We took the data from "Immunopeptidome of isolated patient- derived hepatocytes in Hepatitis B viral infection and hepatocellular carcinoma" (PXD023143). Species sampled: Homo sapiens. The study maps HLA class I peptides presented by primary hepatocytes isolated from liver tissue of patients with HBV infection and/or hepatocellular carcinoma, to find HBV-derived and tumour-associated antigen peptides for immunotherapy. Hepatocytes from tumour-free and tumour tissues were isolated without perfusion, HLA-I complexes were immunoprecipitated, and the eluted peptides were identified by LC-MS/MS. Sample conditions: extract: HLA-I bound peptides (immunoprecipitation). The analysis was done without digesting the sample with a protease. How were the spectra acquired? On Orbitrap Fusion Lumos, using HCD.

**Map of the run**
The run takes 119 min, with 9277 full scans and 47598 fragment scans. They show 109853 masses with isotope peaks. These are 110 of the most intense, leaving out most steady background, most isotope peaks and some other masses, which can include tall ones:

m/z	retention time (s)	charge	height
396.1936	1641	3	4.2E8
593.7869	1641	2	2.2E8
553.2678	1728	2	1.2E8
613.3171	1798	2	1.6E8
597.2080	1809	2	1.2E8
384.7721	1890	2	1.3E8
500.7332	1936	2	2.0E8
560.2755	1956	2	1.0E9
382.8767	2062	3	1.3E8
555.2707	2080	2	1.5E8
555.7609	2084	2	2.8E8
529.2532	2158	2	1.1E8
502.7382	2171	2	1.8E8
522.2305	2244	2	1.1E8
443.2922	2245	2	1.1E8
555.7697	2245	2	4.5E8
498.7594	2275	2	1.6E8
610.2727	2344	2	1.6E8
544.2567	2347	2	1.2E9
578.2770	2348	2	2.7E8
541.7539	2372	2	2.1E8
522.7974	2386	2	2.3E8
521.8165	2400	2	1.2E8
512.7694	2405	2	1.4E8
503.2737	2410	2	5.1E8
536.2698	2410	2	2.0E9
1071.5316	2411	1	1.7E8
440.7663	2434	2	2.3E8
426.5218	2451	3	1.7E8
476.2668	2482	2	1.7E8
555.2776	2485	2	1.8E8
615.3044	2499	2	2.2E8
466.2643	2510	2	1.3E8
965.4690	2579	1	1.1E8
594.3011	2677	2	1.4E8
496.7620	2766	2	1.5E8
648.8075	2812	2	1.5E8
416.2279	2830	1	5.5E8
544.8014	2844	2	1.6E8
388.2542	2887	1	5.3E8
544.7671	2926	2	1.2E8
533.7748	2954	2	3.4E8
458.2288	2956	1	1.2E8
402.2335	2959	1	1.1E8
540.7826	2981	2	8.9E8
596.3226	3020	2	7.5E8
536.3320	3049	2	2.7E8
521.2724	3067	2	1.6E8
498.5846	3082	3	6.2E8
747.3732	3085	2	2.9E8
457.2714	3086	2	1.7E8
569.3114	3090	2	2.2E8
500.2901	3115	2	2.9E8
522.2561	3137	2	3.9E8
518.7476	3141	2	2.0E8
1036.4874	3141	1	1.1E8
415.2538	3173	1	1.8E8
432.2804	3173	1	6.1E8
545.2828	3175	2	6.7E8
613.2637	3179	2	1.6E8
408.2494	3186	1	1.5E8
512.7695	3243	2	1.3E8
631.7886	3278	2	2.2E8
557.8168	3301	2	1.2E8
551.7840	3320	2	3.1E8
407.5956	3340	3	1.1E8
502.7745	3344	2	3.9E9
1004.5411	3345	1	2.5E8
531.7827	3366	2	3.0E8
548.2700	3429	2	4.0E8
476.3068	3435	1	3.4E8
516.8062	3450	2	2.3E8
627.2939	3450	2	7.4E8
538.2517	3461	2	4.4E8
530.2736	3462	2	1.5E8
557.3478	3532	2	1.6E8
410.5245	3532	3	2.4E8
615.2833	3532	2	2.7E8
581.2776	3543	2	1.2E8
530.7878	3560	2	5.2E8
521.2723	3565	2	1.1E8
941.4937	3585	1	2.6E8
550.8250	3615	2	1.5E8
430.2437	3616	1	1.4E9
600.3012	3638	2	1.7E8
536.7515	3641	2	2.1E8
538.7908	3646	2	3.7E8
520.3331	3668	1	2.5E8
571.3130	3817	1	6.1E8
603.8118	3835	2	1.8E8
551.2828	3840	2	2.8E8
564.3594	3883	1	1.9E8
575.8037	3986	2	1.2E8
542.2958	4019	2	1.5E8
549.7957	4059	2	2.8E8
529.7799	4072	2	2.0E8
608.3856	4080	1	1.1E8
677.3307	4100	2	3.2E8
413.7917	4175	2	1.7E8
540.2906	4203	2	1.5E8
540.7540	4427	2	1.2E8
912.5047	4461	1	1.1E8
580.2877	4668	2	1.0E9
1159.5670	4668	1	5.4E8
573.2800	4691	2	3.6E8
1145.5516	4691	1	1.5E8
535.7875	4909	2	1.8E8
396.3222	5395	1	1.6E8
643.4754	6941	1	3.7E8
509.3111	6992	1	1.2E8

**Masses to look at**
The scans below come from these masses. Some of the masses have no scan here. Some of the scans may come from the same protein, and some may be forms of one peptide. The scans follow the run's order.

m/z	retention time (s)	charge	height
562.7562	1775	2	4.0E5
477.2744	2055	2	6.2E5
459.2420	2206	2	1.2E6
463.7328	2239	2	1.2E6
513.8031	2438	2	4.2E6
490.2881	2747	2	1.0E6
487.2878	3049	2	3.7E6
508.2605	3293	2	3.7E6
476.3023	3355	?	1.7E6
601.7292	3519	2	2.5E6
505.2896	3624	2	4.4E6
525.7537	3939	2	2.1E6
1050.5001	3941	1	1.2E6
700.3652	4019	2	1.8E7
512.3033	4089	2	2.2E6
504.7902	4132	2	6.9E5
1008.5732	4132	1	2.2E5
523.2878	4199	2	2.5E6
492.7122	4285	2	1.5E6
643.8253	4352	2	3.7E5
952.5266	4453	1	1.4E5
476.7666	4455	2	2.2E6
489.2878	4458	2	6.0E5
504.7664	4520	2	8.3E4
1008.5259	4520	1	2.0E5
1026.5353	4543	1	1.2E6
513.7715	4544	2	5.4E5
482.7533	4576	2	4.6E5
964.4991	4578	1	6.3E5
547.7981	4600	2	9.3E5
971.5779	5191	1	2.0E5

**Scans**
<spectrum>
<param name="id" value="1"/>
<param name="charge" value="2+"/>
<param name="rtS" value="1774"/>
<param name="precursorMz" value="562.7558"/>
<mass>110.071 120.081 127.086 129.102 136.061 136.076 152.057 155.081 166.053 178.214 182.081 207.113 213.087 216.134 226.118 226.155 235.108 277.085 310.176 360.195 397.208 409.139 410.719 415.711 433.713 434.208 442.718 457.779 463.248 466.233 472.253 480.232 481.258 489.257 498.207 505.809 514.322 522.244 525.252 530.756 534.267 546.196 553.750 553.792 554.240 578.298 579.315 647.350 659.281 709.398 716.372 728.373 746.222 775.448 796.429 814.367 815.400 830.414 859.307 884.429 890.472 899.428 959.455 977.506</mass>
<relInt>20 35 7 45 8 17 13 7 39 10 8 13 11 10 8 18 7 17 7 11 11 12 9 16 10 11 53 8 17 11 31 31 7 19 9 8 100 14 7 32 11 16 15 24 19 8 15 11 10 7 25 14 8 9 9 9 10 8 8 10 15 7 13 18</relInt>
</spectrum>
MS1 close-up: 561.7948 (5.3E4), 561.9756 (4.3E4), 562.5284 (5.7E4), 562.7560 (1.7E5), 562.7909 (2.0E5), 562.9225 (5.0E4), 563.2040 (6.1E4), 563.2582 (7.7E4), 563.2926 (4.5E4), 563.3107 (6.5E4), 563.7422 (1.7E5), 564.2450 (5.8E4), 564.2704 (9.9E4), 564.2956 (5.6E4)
Proposed sequence: [Gln->pyro-Glu]-QEPKIHNEM[Oxidation] (confident)
Source protein: Ligand-dependent nuclear receptor-interacting factor 1 (LRIF1, Q5T3J3)
Marked peaks: 110.071 H immonium, 166.053 y1, 213.087 a2, 277.085 y2-H2O, 409.139 y3, 410.719 y7-CH4SO(2+), 415.711 b7(2+), 433.713 y7-H2O(2+), 434.208 y7-NH3(2+), 442.718 y7(2+), 466.233 b4, 480.232 b8(2+), 530.756 precursor-CH4SO(2+), 546.196 y4, 553.750 precursor-H2O(2+), 554.240 precursor-NH3(2+), 579.315 b5, 659.281 y5, 716.372 b6, 830.414 b7, 884.429 y7, 959.455 b8
Probable second peptide in the scan: FSDKLHSKY [z=2] - 182.081 y1, 235.108 b2, 310.176 y2, 397.208 y3, 534.267 y4, 647.350 y5, 728.373 b6, 775.448 y6, 815.400 b7, 890.472 y7, 977.506 y8

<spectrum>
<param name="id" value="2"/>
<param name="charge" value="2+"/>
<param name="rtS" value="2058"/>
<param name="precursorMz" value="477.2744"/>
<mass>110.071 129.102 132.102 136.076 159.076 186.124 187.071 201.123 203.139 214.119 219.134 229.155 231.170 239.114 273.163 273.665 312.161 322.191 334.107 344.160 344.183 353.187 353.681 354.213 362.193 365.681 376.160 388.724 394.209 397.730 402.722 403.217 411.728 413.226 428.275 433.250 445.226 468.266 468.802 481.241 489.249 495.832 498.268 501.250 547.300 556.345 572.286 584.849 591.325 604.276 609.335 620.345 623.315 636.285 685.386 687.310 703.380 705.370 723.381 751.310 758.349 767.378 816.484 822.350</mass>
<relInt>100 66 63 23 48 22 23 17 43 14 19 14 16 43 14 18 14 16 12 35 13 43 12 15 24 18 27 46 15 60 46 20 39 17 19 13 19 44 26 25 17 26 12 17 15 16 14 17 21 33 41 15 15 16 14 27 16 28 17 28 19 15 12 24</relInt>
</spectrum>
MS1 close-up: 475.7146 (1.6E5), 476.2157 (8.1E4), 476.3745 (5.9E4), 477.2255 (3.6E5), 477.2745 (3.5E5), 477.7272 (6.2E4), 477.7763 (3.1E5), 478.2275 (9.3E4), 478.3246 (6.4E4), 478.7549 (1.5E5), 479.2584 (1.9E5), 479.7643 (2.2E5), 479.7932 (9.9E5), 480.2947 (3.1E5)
Proposed sequence: HTLEKNVL (confident)
Source protein: Beta-hexosaminidase subunit alpha (HEXA, P06865)
Marked peaks: 110.071 H immonium, 132.102 y1, 231.170 y2, 239.114 b2, 344.183 TLE internal, 353.187 b6-H2O(2+), 353.681 b6-NH3(2+), 362.193 b6(2+), 402.722 b7-H2O(2+), 403.217 b7-NH3(2+), 411.728 b7(2+), 468.266 precursor-H2O(2+), 481.241 b4, 591.325 b5-H2O, 609.335 b5, 705.370 b6-H2O, 723.381 b6, 816.484 y7

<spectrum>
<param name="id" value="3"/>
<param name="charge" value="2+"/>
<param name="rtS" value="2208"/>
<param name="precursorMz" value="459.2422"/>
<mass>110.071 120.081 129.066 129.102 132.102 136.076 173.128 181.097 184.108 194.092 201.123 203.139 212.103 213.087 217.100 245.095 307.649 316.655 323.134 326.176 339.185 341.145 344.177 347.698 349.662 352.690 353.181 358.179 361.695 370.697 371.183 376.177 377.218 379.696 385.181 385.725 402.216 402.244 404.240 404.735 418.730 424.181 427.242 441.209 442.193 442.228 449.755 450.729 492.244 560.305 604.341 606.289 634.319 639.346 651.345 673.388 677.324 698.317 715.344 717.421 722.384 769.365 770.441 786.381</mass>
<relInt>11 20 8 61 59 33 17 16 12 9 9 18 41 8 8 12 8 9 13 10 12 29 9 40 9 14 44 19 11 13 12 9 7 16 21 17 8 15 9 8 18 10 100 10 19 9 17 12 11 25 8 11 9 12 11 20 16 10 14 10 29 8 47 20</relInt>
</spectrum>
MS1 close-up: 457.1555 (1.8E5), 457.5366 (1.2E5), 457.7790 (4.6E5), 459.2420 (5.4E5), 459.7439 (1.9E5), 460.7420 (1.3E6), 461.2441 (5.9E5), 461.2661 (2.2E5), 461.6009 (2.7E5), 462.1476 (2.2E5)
Proposed sequence: M[Oxidation]PIKDNAL (confident)
Source protein: Ligand-dependent nuclear receptor-interacting factor 1 (LRIF1, Q5T3J3)
Marked peaks: 132.102 y1, 181.097 b2-CH4SO, 203.139 y2, 217.100 a2, 245.095 b2, 349.662 b6-NH3(2+), 358.179 b3, 385.181 b7-NH3(2+), 385.725 y7(2+), 427.242 precursor-CH4SO(2+), 450.729 precursor-NH3(2+), 560.305 y5, 639.346 PIKDNA internal, 651.345 b6-CH4SO, 673.388 y6, 698.317 b6-NH3, 715.344 b6, 722.384 b7-CH4SO, 770.441 y7, 786.381 b7

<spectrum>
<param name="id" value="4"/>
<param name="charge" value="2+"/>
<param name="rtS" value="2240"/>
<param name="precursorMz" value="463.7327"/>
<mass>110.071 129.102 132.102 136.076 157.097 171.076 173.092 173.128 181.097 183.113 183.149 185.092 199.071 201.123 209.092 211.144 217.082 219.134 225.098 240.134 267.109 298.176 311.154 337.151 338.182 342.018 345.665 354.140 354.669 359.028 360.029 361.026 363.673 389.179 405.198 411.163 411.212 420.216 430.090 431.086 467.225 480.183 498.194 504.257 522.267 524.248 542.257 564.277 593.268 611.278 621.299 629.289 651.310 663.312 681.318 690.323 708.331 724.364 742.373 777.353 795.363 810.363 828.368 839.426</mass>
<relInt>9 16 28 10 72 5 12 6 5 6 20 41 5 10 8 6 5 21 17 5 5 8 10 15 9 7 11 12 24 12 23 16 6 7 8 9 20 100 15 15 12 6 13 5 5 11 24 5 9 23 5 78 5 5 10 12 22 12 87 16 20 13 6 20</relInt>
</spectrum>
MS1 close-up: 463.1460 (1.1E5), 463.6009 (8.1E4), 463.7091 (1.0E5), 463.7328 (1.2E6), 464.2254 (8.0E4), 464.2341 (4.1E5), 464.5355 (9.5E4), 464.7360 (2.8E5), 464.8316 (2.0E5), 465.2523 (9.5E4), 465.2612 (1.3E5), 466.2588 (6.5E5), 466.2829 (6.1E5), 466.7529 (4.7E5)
Proposed sequence: SPISHEGSL (confident)
Source protein: Protocadherin-16 (DCHS1, Q96JQ0)
Marked peaks: 110.071 H immonium, 132.102 y1, 157.097 a2, 183.149 PI-CO internal, 185.092 b2, 201.123 y2-H2O, 211.144 PI internal, 219.134 y2, 225.098 SH internal, 267.109 HE internal, 298.176 b3, 338.182 ISH internal, 345.665 b7-H2O(2+), 354.140 SHE internal, 354.669 b7(2+), 389.179 b8-H2O(2+), 405.198 y4, 411.163 SHEG internal, 411.212 y8-H2O(2+), 420.216 y8(2+), 467.225 ISHE internal, 504.257 b5-H2O, 522.267 b5, 524.248 y5-H2O, 542.257 y5, 564.277 PISHE internal, 611.278 y6-H2O, 621.299 PISHEG internal, 629.289 y6, 651.310 b6, 690.323 b7-H2O, 708.331 b7, 724.364 y7-H2O, 742.373 y7, 777.353 b8-H2O, 795.363 b8, 839.426 y8

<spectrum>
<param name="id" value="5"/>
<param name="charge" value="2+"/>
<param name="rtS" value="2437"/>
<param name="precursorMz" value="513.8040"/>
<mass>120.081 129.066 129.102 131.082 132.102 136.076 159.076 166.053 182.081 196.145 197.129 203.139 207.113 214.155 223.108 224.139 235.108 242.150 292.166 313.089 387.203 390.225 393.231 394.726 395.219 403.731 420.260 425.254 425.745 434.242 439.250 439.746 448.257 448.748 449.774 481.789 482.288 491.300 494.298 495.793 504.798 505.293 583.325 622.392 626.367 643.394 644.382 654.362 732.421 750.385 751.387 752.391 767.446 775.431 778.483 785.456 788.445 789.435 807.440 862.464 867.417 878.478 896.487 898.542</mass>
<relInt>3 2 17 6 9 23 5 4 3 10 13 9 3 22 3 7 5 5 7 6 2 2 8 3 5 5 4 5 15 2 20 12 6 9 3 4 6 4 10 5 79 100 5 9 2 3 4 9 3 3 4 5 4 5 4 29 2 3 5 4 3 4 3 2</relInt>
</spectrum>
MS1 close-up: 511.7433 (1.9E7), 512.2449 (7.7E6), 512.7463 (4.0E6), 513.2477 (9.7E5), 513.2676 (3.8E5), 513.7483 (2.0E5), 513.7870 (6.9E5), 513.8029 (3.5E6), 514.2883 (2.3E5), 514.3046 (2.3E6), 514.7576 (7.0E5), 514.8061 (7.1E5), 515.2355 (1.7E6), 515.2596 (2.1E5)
Proposed sequence: QIYKKYAL (confident)
Source protein: Sister chromatid cohesion protein PDS5 homolog B (PDS5B, Q9NTI5)
Marked peaks: 132.102 y1, 136.076 Y immonium, 203.139 y2, 207.113 YA-CO internal, 214.155 a2, 224.139 b2-H2O, 235.108 YA internal, 242.150 b2, 292.166 YK internal, 387.203 b3-H2O, 393.231 y6(2+), 403.731 b6-H2O(2+), 420.260 YKK internal, 439.250 b7-H2O(2+), 439.746 b7-NH3(2+), 448.257 b7(2+), 449.774 y7(2+), 491.300 KKYA internal, 494.298 y4, 504.798 precursor-H2O(2+), 505.293 precursor-NH3(2+), 583.325 YKKY internal, 622.392 y5, 643.394 b5-H2O, 644.382 b5-NH3, 785.456 y6, 807.440 b6-NH3, 878.478 b7-NH3, 898.542 y7

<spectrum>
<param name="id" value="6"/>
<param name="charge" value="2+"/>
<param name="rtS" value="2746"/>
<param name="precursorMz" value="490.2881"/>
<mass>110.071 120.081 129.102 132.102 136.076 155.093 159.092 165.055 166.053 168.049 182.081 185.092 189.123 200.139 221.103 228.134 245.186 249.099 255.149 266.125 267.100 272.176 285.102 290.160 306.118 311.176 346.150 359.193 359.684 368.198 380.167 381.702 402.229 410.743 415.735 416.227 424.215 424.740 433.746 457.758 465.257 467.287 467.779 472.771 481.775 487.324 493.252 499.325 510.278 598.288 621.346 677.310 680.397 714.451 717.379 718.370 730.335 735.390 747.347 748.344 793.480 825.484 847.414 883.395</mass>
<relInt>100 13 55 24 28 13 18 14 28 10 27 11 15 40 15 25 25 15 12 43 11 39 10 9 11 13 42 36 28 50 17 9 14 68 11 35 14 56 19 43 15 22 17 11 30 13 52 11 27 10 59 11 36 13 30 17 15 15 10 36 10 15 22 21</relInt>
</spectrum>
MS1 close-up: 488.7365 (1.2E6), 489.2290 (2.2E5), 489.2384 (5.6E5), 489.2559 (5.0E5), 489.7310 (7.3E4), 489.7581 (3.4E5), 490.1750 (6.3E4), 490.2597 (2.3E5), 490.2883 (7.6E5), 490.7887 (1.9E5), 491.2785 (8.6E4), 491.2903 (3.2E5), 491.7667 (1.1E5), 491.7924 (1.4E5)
Proposed sequence: HQNLKNLL (confident)
Source protein: COMM domain-containing protein 9 (COMMD9, Q9P000)
Marked peaks: 110.071 H immonium, 132.102 y1, 200.139 NL-CO internal, 228.134 NL internal, 245.186 y2, 249.099 b2-NH3, 266.125 b2, 311.176 b5(2+), 359.193 b6-H2O(2+), 359.684 b6-NH3(2+), 368.198 b6(2+), 380.167 b3, 415.735 b7-H2O(2+), 416.227 b7-NH3(2+), 424.740 b7(2+), 465.257 a4, 481.775 precursor-NH3(2+), 487.324 y4, 493.252 b4, 621.346 b5, 714.451 y6, 717.379 b6-H2O, 735.390 b6, 825.484 y7-NH3

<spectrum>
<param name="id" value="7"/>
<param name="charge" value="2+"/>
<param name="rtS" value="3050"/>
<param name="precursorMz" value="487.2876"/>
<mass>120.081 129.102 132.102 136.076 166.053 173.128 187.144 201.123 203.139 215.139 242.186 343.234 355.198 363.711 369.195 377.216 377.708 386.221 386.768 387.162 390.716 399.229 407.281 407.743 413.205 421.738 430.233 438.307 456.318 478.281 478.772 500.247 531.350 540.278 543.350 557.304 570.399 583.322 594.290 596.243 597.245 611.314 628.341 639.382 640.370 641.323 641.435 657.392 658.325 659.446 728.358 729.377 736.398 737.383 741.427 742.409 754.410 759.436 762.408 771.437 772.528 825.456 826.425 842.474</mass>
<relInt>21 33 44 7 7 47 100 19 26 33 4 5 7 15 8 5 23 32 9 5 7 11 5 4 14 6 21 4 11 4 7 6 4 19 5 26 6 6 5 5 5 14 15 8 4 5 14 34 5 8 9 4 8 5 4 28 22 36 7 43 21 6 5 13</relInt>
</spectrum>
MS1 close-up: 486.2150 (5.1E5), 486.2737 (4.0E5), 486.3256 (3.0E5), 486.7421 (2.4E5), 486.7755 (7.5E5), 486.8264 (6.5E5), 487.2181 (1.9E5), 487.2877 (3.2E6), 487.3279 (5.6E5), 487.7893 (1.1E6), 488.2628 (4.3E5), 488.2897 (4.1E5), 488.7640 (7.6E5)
Proposed sequence: TLKLSNNAL (confident)
Source protein: Carboxypeptidase N subunit 2 (CPN2, P22792)
Marked peaks: 132.102 y1, 173.128 LS-CO internal, 187.144 a2, 201.123 LS internal, 203.139 y2, 215.139 b2, 242.186 LK internal, 343.234 b3, 377.216 b7-H2O(2+), 377.708 b7-NH3(2+), 386.221 b7(2+), 387.162 SNNA internal, 421.738 b8(2+), 438.307 b4-H2O, 456.318 b4, 478.281 precursor-H2O(2+), 478.772 precursor-NH3(2+), 500.247 y5-H2O, 543.350 b5, 639.382 b6-H2O, 640.370 b6-NH3, 657.392 b6, 741.427 y7-H2O, 742.409 y7-NH3, 754.410 b7-NH3, 759.436 y7, 771.437 b7, 842.474 b8

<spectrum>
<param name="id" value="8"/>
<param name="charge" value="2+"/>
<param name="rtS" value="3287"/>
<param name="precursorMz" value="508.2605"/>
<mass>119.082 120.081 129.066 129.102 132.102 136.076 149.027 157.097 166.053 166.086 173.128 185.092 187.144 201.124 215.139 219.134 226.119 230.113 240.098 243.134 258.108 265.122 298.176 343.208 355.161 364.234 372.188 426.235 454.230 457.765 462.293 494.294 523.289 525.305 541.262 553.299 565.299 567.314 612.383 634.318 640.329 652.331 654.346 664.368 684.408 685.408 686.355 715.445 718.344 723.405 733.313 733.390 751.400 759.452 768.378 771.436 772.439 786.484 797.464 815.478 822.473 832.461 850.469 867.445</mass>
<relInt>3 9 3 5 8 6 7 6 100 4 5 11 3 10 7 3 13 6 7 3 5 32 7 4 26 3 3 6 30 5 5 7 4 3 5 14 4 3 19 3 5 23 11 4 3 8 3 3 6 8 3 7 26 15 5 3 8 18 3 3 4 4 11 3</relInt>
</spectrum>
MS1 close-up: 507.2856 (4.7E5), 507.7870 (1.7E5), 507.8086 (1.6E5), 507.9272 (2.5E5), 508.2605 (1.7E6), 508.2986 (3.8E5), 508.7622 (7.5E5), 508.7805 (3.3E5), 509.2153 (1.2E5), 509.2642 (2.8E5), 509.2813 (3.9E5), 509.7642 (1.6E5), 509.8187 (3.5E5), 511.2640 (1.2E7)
Proposed sequence: SPLPQEVVM[Oxidation] (confident)
Source protein: Aminopeptidase RNPEPL1 (RNPEPL1, Q9HAU8)
Marked peaks: 157.097 a2, 166.053 y1, 185.092 b2, 201.124 y2-CH4SO, 226.119 PQ internal, 230.113 QE-CO internal, 240.098 QE-H2O internal, 258.108 QE internal, 265.122 y2, 298.176 b3, 355.161 PQE internal, 454.230 PQEV internal, 523.289 b5, 553.299 PQEVV internal, 565.299 PLPQE internal, 634.318 b6-H2O, 652.331 b6, 654.346 y6-CH4SO, 664.368 PLPQEV internal, 718.344 y6, 723.405 a7, 733.390 b7-H2O, 751.400 b7, 822.473 a8, 832.461 b8-H2O, 850.469 b8

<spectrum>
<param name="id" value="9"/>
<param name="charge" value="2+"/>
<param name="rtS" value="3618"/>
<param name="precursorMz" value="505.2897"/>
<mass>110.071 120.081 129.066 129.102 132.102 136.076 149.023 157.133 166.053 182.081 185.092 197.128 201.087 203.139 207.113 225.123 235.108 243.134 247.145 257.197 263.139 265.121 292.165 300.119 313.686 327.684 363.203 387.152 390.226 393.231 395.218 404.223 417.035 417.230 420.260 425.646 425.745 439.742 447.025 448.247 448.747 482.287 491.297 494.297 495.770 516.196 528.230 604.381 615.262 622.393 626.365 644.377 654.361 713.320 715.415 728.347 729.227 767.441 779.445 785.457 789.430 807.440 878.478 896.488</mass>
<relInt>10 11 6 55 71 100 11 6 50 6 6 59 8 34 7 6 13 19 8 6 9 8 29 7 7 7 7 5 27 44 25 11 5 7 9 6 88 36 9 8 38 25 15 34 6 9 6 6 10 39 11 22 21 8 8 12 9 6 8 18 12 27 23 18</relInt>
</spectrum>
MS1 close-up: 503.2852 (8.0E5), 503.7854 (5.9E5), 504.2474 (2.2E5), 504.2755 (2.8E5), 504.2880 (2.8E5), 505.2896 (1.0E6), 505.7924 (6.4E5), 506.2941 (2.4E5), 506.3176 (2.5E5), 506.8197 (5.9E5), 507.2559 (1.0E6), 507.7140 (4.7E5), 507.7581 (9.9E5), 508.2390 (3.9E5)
Compared with scan 5, this peptide measures about 17.03 Da lighter. The peaks in common include that scan's y1, y2, y4, y5, y6 and y6(2+). Shifted by that mass, divided by the ion's charge: that scan's b2 to 225.123, b7(2+) to 439.742.
Proposed sequence: [Gln->pyro-Glu]-QIYKKYAL (confident)
Source protein: Sister chromatid cohesion protein PDS5 homolog B (PDS5B, Q9NTI5)
Marked peaks: 132.102 y1, 136.076 Y immonium, 197.128 a2, 203.139 y2, 207.113 b2-H2O, 225.123 b2, 235.108 YA internal, 257.197 KK internal, 292.165 YK internal, 313.686 b5-H2O(2+), 363.203 KYA internal, 393.231 y6(2+), 395.218 b6-H2O(2+), 404.223 b6(2+), 420.260 YKK internal, 439.742 b7(2+), 491.297 KKYA internal, 494.297 y4, 622.393 y5, 626.365 b5-H2O, 644.377 b5, 779.445 a6, 785.457 y6, 789.430 b6-H2O, 807.440 b6, 878.478 b7

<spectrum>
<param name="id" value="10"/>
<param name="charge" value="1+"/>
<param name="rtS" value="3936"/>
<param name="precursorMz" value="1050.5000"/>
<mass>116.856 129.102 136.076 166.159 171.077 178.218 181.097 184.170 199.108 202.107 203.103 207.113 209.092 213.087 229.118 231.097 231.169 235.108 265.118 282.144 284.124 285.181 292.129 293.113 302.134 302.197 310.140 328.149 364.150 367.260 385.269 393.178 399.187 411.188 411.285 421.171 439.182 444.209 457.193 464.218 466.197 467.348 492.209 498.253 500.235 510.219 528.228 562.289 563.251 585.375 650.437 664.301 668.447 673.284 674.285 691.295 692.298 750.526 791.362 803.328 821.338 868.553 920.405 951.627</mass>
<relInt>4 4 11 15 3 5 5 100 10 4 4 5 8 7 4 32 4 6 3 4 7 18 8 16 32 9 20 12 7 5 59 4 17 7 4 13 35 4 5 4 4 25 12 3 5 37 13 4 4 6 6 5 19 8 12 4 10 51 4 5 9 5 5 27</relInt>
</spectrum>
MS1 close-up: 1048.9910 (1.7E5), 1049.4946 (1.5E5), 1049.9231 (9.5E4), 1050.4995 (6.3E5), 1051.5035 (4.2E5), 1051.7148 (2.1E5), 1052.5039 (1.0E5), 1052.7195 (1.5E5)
Proposed sequence: EPTEAYEVL (confident)
Source protein: Coatomer subunit gamma-1 (COPG1, Q9Y678)
Marked peaks: 136.076 Y immonium, 199.108 a2, 231.169 y2, 328.149 b3, 439.182 b4-H2O, 457.193 b4, 500.235 a5, 510.219 b5-H2O, 528.228 b5, 673.284 b6-H2O, 691.295 b6

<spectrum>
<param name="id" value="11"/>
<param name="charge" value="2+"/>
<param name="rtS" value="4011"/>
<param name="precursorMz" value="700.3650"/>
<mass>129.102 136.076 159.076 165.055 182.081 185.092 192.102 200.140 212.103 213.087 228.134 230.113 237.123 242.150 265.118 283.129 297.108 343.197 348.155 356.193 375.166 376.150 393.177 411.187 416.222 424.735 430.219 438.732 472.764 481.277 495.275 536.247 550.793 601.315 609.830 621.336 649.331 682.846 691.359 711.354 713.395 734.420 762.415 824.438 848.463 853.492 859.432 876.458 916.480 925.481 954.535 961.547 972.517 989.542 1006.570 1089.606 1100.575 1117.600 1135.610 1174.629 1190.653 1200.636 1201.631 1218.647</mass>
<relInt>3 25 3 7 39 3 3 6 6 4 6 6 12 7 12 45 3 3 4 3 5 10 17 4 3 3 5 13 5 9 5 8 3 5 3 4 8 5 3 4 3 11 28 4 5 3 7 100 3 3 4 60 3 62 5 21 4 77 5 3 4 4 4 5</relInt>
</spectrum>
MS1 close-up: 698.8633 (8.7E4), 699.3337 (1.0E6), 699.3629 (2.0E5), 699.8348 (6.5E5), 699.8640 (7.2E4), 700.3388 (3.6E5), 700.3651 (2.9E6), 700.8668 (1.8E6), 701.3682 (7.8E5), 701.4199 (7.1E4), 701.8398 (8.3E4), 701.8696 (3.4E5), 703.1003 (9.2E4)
Proposed sequence: YTDRLLNIQTY (confident)
Source protein: Carboxypeptidase N subunit 2 (CPN2, P22792)
Marked peaks: 136.076 Y immonium, 182.081 y1, 200.140 LN-CO internal, 212.103 QT-H2O internal, 228.134 LN internal, 230.113 QT internal, 237.123 a2, 242.150 IQ internal, 265.118 b2, 283.129 y2, 343.197 IQT internal, 356.193 NIQ internal, 393.177 y3-H2O, 411.187 y3, 430.219 b7-NH3(2+), 438.732 b7(2+), 495.275 b8(2+), 536.247 b4, 550.793 b9-NH3(2+), 601.315 b10-NH3(2+), 609.830 b10(2+), 621.336 a5, 649.331 b5, 691.359 precursor-H2O(2+), 734.420 a6, 762.415 b6, 848.463 a7, 859.432 b7-NH3, 876.458 b7, 961.547 a8, 972.517 b8-NH3, 989.542 b8, 1089.606 a9, 1100.575 b9-NH3, 1117.600 b9, 1135.610 y9, 1190.653 a10, 1200.636 b10-H2O, 1201.631 b10-NH3, 1218.647 b10

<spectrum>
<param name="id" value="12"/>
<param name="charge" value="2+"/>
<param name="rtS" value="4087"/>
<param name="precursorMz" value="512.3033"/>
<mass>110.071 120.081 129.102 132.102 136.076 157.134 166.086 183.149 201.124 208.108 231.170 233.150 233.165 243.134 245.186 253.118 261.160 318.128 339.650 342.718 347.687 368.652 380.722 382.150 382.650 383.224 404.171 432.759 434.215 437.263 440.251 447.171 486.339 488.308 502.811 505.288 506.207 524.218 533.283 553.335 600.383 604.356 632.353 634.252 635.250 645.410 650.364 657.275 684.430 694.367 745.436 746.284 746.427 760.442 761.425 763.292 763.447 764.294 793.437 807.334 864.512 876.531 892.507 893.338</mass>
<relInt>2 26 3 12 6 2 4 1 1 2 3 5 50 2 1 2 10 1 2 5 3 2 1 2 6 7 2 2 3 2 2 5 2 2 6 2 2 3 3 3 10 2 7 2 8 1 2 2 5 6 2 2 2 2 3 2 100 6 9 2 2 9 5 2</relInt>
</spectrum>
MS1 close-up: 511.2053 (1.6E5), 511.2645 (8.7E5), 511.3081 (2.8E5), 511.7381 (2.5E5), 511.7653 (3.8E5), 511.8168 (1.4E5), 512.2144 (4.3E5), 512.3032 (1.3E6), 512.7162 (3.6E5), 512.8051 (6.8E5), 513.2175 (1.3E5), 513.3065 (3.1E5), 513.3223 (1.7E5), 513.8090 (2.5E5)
Proposed sequence: FIYNRVVL (confident)
Source protein: Coatomer subunit gamma-1 (COPG1, Q9Y678)
Marked peaks: 120.081 F immonium, 132.102 y1, 136.076 Y immonium, 231.170 y2, 233.165 a2, 261.160 b2, 347.687 b5(2+), 434.215 YNR internal, 486.339 y4, 533.283 YNRV internal, 600.383 y5, 694.367 b5, 746.427 y6-NH3, 763.447 y6, 793.437 b6, 864.512 a7, 876.531 y7, 892.507 b7

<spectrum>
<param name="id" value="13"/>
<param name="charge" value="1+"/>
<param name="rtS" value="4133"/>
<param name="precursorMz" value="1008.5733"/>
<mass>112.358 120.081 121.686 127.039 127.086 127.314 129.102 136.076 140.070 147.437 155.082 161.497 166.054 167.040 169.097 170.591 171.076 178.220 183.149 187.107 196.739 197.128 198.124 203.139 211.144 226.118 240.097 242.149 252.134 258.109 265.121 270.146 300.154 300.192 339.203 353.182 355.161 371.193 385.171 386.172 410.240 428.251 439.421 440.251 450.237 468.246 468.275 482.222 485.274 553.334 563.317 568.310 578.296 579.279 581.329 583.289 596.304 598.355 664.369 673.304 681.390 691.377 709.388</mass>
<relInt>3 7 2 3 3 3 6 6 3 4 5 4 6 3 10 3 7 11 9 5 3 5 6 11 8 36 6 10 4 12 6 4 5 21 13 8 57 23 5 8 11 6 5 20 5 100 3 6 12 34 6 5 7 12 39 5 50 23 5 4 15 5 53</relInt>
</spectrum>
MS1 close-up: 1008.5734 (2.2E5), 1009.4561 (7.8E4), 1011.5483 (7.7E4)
Proposed sequence: LPQELQPAL (confident)
Source protein: MAP kinase-activating death domain protein (MADD, Q8WXG6)
Marked peaks: 183.149 a2, 203.139 y2, 211.144 b2, 300.192 y3, 339.203 b3, 353.182 QEL-H2O internal, 355.161 PQE internal, 371.193 QEL internal, 410.240 y4-H2O, 428.251 y4, 440.251 a4, 450.237 b4-H2O, 468.246 b4, 553.334 a5, 563.317 b5-H2O, 581.329 b5, 596.304 PQELQ internal, 681.390 a6, 691.377 b6-H2O, 709.388 b6

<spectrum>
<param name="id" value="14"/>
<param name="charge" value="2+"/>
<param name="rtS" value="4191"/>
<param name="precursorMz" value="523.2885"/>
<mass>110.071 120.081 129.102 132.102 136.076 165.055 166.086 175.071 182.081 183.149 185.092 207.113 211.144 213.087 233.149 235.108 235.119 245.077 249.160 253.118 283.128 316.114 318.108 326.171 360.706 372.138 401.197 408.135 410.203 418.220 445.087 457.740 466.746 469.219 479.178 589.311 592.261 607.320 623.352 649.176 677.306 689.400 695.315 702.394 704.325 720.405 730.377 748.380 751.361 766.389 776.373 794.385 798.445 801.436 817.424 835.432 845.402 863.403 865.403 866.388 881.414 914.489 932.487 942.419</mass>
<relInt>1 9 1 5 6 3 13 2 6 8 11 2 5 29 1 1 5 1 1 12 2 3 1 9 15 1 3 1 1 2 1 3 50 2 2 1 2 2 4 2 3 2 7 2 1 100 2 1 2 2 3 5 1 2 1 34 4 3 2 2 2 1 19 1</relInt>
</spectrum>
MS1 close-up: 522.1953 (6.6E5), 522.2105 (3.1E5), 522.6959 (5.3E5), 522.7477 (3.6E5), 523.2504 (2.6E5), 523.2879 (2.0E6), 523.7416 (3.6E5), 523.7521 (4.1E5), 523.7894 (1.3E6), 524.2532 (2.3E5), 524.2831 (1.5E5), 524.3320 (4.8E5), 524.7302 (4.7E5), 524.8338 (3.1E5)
Proposed sequence: LPDPSRFTL (confident)
Source protein: MAP kinase-activating death domain protein (MADD, Q8WXG6)
Marked peaks: 120.081 F immonium, 132.102 y1, 183.149 a2, 185.092 PS internal, 211.144 b2, 213.087 PD internal, 233.149 y2, 326.171 b3, 360.706 y6(2+), 418.220 y7(2+), 457.740 b8(2+), 466.746 y8(2+), 589.311 PSRFT internal, 623.352 y5, 702.394 y6-H2O, 720.405 y6, 817.424 y7-H2O, 835.432 y7, 932.487 y8

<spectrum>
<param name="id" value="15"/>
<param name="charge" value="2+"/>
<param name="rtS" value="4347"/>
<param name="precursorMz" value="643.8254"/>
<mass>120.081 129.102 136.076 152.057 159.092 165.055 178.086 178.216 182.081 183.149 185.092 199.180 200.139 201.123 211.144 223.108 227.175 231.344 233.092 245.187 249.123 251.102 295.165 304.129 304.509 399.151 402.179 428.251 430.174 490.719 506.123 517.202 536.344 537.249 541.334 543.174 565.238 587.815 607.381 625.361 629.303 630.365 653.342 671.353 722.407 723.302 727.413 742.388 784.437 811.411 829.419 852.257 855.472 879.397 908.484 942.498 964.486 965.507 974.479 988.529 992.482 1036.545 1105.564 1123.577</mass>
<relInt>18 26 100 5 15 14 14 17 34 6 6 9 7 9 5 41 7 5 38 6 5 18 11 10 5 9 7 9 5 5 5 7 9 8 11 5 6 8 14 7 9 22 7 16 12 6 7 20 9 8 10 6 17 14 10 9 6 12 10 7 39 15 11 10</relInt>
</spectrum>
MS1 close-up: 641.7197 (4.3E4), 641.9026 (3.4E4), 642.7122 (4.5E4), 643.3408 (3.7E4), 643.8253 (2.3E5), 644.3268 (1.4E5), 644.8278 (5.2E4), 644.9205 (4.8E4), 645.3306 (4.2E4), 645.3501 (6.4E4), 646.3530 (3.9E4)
Proposed sequence: YSAGWDAKLLY (confident)
Source protein: Retinol dehydrogenase 16 (RDH16, O75452)
Marked peaks: 136.076 Y immonium, 159.092 W immonium, 182.081 y1, 199.180 LL-CO internal, 200.139 AK internal, 223.108 a2, 227.175 LL internal, 233.092 b2-H2O, 251.102 b2, 295.165 y2, 304.129 b3-H2O, 402.179 SAGW internal, 428.251 DAKL internal, 430.174 AGWD internal, 536.344 y4, 537.249 a5, 565.238 b5, 607.381 y5, 722.407 y6, 879.397 b8, 908.484 y7, 964.486 a9, 965.507 y8, 974.479 b9-H2O, 992.482 b9, 1036.545 y9, 1105.564 b10, 1123.577 y10

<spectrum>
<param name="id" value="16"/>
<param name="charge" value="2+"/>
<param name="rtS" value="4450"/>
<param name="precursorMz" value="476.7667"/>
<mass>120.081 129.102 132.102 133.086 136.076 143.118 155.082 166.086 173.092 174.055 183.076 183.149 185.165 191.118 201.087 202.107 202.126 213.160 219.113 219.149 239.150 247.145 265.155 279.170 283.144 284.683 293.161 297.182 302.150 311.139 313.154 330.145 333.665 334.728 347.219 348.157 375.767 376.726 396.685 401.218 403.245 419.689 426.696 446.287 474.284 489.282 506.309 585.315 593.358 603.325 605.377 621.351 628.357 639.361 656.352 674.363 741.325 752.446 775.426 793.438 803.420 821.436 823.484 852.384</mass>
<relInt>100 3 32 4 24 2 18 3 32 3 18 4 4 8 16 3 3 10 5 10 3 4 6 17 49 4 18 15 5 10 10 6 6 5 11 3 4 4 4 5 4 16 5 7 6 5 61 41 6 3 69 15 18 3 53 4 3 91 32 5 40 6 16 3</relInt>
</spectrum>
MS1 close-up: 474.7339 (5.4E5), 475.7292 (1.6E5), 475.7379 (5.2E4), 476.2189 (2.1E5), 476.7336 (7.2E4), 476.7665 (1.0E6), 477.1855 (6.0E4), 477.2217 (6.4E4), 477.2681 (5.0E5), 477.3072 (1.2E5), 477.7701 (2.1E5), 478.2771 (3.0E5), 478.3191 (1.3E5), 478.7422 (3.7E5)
Proposed sequence: EAFVRAFL (confident)
Source protein: Ribonuclease P protein subunit p29 (POP4, O95707)
Marked peaks: 120.081 F immonium, 132.102 y1, 173.092 a2, 183.076 b2-H2O, 191.118 AF-CO internal, 201.087 b2, 219.113 AF internal, 219.149 FV-CO internal, 247.145 FV internal, 279.170 y2, 293.161 b5-H2O(2+), 330.145 b3-H2O, 348.157 b3, 376.726 y6(2+), 403.245 FVR internal, 474.284 AFVR internal, 489.282 y4-NH3, 506.309 y4, 585.315 b5-H2O, 603.325 b5, 605.377 y5, 656.352 b6-H2O, 674.363 b6, 752.446 y6, 793.438 a7, 803.420 b7-H2O, 821.436 b7, 823.484 y7

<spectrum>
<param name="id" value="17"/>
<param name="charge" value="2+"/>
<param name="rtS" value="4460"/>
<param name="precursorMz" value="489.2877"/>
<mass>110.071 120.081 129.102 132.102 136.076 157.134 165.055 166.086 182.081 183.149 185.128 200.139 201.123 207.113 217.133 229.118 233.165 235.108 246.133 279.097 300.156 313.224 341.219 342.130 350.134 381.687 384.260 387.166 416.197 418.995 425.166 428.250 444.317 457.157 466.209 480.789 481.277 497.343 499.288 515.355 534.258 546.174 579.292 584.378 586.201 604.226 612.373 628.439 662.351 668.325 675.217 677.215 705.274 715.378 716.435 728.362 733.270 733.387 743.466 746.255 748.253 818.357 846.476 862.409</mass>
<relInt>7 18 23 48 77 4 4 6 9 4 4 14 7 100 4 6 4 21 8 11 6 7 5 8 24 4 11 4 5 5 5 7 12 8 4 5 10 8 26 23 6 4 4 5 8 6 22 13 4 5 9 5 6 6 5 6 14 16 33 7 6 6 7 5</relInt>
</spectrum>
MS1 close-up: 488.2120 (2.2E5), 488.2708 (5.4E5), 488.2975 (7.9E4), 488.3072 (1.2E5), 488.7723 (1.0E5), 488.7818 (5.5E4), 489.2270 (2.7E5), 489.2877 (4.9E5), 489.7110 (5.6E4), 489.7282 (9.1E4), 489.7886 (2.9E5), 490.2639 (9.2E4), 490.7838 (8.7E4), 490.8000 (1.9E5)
Proposed sequence: AYDLAKALL (confident)
Source protein: Sister chromatid cohesion protein PDS5 homolog B (PDS5B, Q9NTI5)
Marked peaks: 132.102 y1, 136.076 Y immonium, 157.134 LA-CO internal, 185.128 LA internal, 200.139 AK internal, 201.123 DL-CO internal, 207.113 a2, 229.118 DL internal, 235.108 b2, 279.097 YD internal, 300.156 DLA internal, 313.224 LAK internal, 350.134 b3, 384.260 LAKA internal, 428.250 DLAK internal, 444.317 y4, 515.355 y5, 534.258 b5, 628.439 y6, 662.351 b6, 715.378 b7-H2O, 733.387 b7, 743.466 y7, 846.476 b8

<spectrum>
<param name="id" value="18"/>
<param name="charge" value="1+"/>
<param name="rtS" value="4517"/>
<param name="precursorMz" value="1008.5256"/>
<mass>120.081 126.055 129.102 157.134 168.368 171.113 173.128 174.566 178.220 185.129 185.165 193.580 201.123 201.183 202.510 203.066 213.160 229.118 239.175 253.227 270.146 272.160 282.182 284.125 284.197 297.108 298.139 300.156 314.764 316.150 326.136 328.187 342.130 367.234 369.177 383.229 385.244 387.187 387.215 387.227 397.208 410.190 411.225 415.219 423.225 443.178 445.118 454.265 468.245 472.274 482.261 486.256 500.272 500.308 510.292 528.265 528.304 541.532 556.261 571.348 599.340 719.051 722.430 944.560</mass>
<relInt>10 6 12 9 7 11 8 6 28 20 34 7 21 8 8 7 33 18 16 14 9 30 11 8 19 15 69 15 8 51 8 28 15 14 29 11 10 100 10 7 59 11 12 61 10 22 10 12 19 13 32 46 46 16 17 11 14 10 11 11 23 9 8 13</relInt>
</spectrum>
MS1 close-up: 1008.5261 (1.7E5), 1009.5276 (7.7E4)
Proposed sequence: VIDSLALDY (confident)
Source protein: Centrosomal protein of 95 kDa (CEP95, Q96GE4)
Marked peaks: 185.165 a2, 213.160 b2, 272.160 SLA internal, 297.108 y2, 298.139 IDS-H2O internal, 300.156 ALD internal, 316.150 IDS internal, 328.187 b3, 385.244 SLAL internal, 387.187 DSLA internal, 387.227 a4, 397.208 b4-H2O, 410.190 y3, 415.219 b4, 500.308 a5, 510.292 b5-H2O, 528.304 b5, 571.348 a6, 599.340 b6

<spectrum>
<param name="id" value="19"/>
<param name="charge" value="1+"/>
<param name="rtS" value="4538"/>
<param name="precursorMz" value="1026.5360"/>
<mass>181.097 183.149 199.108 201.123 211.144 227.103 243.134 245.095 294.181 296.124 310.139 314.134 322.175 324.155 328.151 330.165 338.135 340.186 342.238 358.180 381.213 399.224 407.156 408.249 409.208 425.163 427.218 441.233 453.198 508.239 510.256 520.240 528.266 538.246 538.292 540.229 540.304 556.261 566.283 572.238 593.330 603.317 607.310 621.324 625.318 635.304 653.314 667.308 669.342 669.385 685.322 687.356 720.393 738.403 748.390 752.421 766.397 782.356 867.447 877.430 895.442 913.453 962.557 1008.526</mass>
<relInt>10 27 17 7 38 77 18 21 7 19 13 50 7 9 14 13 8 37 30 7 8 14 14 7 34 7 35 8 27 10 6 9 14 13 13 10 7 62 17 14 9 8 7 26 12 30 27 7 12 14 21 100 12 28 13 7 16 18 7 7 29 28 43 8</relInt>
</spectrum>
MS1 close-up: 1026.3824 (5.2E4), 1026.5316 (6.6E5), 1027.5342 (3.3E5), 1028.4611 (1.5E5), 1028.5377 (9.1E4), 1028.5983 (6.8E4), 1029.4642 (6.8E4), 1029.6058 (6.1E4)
Proposed sequence: LPEPESLEL (confident)
Source protein: MAP kinase-activating death domain protein (MADD, Q8WXG6)
Marked peaks: 183.149 a2, 211.144 b2, 243.134 y2-H2O, 296.124 PES-H2O internal, 314.134 PES internal, 324.155 PEP internal, 330.165 ESL internal, 340.186 b3, 427.218 PESL internal, 453.198 PEPE internal, 540.229 PEPES internal, 556.261 PESLE internal, 566.283 b5, 625.318 a6, 635.304 b6-H2O, 653.314 b6, 669.342 y6-H2O, 687.356 y6, 738.403 a7, 748.390 b7-H2O, 766.397 b7, 867.447 a8, 877.430 b8-H2O, 895.442 b8, 913.453 y8, 1008.526 precursor-H2O

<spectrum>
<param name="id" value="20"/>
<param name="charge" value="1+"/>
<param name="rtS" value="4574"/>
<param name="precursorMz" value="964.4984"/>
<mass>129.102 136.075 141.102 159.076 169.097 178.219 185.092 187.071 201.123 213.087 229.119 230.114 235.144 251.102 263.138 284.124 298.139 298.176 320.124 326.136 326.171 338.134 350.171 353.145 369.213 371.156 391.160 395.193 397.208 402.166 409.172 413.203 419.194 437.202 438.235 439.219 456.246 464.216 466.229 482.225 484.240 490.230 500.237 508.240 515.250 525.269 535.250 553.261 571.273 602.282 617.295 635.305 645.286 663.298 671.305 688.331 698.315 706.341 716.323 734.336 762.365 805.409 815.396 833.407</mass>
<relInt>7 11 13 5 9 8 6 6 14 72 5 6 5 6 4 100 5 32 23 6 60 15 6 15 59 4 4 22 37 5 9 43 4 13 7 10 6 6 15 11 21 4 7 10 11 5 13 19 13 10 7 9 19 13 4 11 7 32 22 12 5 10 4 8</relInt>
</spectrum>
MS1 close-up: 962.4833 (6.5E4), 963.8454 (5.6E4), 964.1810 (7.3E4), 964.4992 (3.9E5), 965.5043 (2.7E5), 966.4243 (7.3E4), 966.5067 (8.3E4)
Proposed sequence: APDISSYVL (confident)
Source protein: BLOC-2 complex member HPS3 (HPS3, Q969F9)
Marked peaks: 136.075 Y immonium, 141.102 a2, 169.097 b2, 284.124 b3, 320.124 SSY-H2O internal, 326.171 PDI internal, 338.134 SSY internal, 350.171 SYV internal, 369.213 a4, 397.208 b4, 413.203 PDIS internal, 437.202 SSYV internal, 456.246 a5, 466.229 b5-H2O, 484.240 b5, 500.237 PDISS internal, 553.261 b6-H2O, 571.273 b6, 663.298 PDISSY internal, 706.341 a7, 716.323 b7-H2O, 734.336 b7, 805.409 a8, 815.396 b8-H2O, 833.407 b8

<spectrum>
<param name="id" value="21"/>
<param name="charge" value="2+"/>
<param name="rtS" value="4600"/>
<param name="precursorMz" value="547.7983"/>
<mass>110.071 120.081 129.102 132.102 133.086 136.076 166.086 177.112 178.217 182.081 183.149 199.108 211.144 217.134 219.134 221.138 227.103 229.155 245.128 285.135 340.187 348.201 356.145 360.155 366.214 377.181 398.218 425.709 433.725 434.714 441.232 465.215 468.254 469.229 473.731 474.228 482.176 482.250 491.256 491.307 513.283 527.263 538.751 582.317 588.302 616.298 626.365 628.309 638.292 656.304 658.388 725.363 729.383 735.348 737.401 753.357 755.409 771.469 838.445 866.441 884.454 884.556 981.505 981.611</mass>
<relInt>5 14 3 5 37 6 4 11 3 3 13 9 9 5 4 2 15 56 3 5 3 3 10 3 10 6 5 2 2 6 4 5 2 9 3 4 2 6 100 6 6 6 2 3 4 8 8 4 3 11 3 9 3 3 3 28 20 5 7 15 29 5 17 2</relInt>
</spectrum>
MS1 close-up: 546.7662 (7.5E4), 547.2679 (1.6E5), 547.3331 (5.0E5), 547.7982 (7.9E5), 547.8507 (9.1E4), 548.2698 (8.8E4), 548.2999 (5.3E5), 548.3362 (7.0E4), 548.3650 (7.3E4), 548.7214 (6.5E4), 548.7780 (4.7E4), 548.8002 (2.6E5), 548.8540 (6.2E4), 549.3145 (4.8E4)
Proposed sequence: LPEELFHPL (confident)
Source protein: Carboxypeptidase N subunit 2 (CPN2, P22792)
Marked peaks: 110.071 H immonium, 120.081 F immonium, 132.102 y1, 183.149 a2, 199.108 PE-CO internal, 211.144 b2, 227.103 PE internal, 229.155 y2, 285.135 FH internal, 340.187 b3, 348.201 y3-H2O, 356.145 PEE internal, 366.214 y3, 398.218 LFH internal, 433.725 b7(2+), 441.232 a4, 469.229 b4, 482.250 b8(2+), 491.256 y8(2+), 513.283 y4, 527.263 ELFH internal, 582.317 b5, 616.298 PEELF internal, 626.365 y5, 729.383 b6, 737.401 y6-H2O, 753.357 PEELFH internal, 755.409 y6, 838.445 a7, 866.441 b7, 884.454 y7, 981.505 y8

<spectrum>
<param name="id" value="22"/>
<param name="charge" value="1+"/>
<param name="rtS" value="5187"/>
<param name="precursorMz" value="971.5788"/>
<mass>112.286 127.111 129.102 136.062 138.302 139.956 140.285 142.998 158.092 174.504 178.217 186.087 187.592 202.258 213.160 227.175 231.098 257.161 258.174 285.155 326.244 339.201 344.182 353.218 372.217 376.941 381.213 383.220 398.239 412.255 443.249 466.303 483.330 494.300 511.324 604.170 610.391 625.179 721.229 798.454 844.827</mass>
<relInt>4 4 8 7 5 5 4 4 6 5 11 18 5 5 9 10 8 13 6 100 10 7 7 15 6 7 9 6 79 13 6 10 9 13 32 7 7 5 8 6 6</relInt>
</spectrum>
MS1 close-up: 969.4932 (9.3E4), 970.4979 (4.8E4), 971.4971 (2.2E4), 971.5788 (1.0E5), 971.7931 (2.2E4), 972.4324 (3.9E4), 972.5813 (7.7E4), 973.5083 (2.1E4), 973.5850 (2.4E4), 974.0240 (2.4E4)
Proposed sequence: NAVLLVETL (confident)
Source protein: Obscurin-like protein 1 (OBSL1, O75147)
Marked peaks: 158.092 a2, 186.087 b2, 213.160 VL internal, 227.175 LL internal, 231.098 ET internal, 257.161 a3, 285.155 b3, 326.244 VLL internal, 344.182 y3-H2O, 381.213 b4-NH3, 398.239 b4, 443.249 y4-H2O, 483.330 a5, 494.300 b5-NH3, 511.324 b5, 610.391 b6

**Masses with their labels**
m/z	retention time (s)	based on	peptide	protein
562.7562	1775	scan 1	[Gln->pyro-Glu]-QEPKIHNEM[Oxidation]	LRIF1
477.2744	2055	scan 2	HTLEKNVL	HEXA
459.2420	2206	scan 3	M[Oxidation]PIKDNAL	LRIF1
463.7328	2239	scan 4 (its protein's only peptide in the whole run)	SPISHEGSL	DCHS1 (rests on one peptide)
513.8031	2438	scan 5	QIYKKYAL	PDS5B
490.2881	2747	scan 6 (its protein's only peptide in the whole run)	HQNLKNLL	COMMD9 (rests on one peptide)
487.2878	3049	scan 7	TLKLSNNAL	CPN2
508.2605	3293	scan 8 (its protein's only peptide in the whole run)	SPLPQEVVM[Oxidation]	RNPEPL1 (rests on one peptide)
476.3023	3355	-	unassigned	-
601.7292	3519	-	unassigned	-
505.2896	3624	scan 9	[Gln->pyro-Glu]-QIYKKYAL	PDS5B
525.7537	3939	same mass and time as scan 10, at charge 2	EPTEAYEVL	COPG1
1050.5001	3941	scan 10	EPTEAYEVL	COPG1
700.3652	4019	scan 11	YTDRLLNIQTY	CPN2
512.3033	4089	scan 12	FIYNRVVL	COPG1
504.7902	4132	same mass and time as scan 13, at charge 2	LPQELQPAL	MADD
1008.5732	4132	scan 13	LPQELQPAL	MADD
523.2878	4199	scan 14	LPDPSRFTL	MADD
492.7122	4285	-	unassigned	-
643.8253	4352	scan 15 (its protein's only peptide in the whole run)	YSAGWDAKLLY	RDH16 (rests on one peptide)
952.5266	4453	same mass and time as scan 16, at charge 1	EAFVRAFL	POP4
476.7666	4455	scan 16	EAFVRAFL	POP4
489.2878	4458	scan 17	AYDLAKALL	PDS5B
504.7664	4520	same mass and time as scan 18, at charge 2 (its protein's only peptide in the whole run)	VIDSLALDY	CEP95 (rests on one peptide)
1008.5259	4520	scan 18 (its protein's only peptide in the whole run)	VIDSLALDY	CEP95 (rests on one peptide)
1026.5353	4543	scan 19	LPEPESLEL	MADD
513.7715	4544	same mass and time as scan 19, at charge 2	LPEPESLEL	MADD
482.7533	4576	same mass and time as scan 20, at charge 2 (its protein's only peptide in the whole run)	APDISSYVL	HPS3 (rests on one peptide)
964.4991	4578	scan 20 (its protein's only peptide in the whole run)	APDISSYVL	HPS3 (rests on one peptide)
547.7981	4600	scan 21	LPEELFHPL	CPN2
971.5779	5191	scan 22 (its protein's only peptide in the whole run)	NAVLLVETL	OBSL1 (rests on one peptide)

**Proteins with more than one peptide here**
- Scans 1 and 3: 2 peptides of Ligand-dependent nuclear receptor-interacting factor 1 (LRIF1, Q5T3J3). These scans cover residues 350-357 and 529-537 of its 769 residues.
- Scans 5, 9 and 17: 2 peptides of Sister chromatid cohesion protein PDS5 homolog B (PDS5B, Q9NTI5). These scans cover residues 214-222 and 414-421 of its 1447 residues.
- Scans 7, 11 and 21: 3 peptides of Carboxypeptidase N subunit 2 (CPN2, P22792). These scans cover residues 184-192, 197-205 and 413-423 of its 545 residues.
- Scans 10 and 12: 2 peptides of Coatomer subunit gamma-1 (COPG1, Q9Y678). These scans cover residues 475-482 and 682-690 of its 874 residues.
- Scans 13, 14 and 19: 3 peptides of MAP kinase-activating death domain protein (MADD, Q8WXG6). These scans cover residues 272-280, 284-292 and 416-424 of its 1647 residues.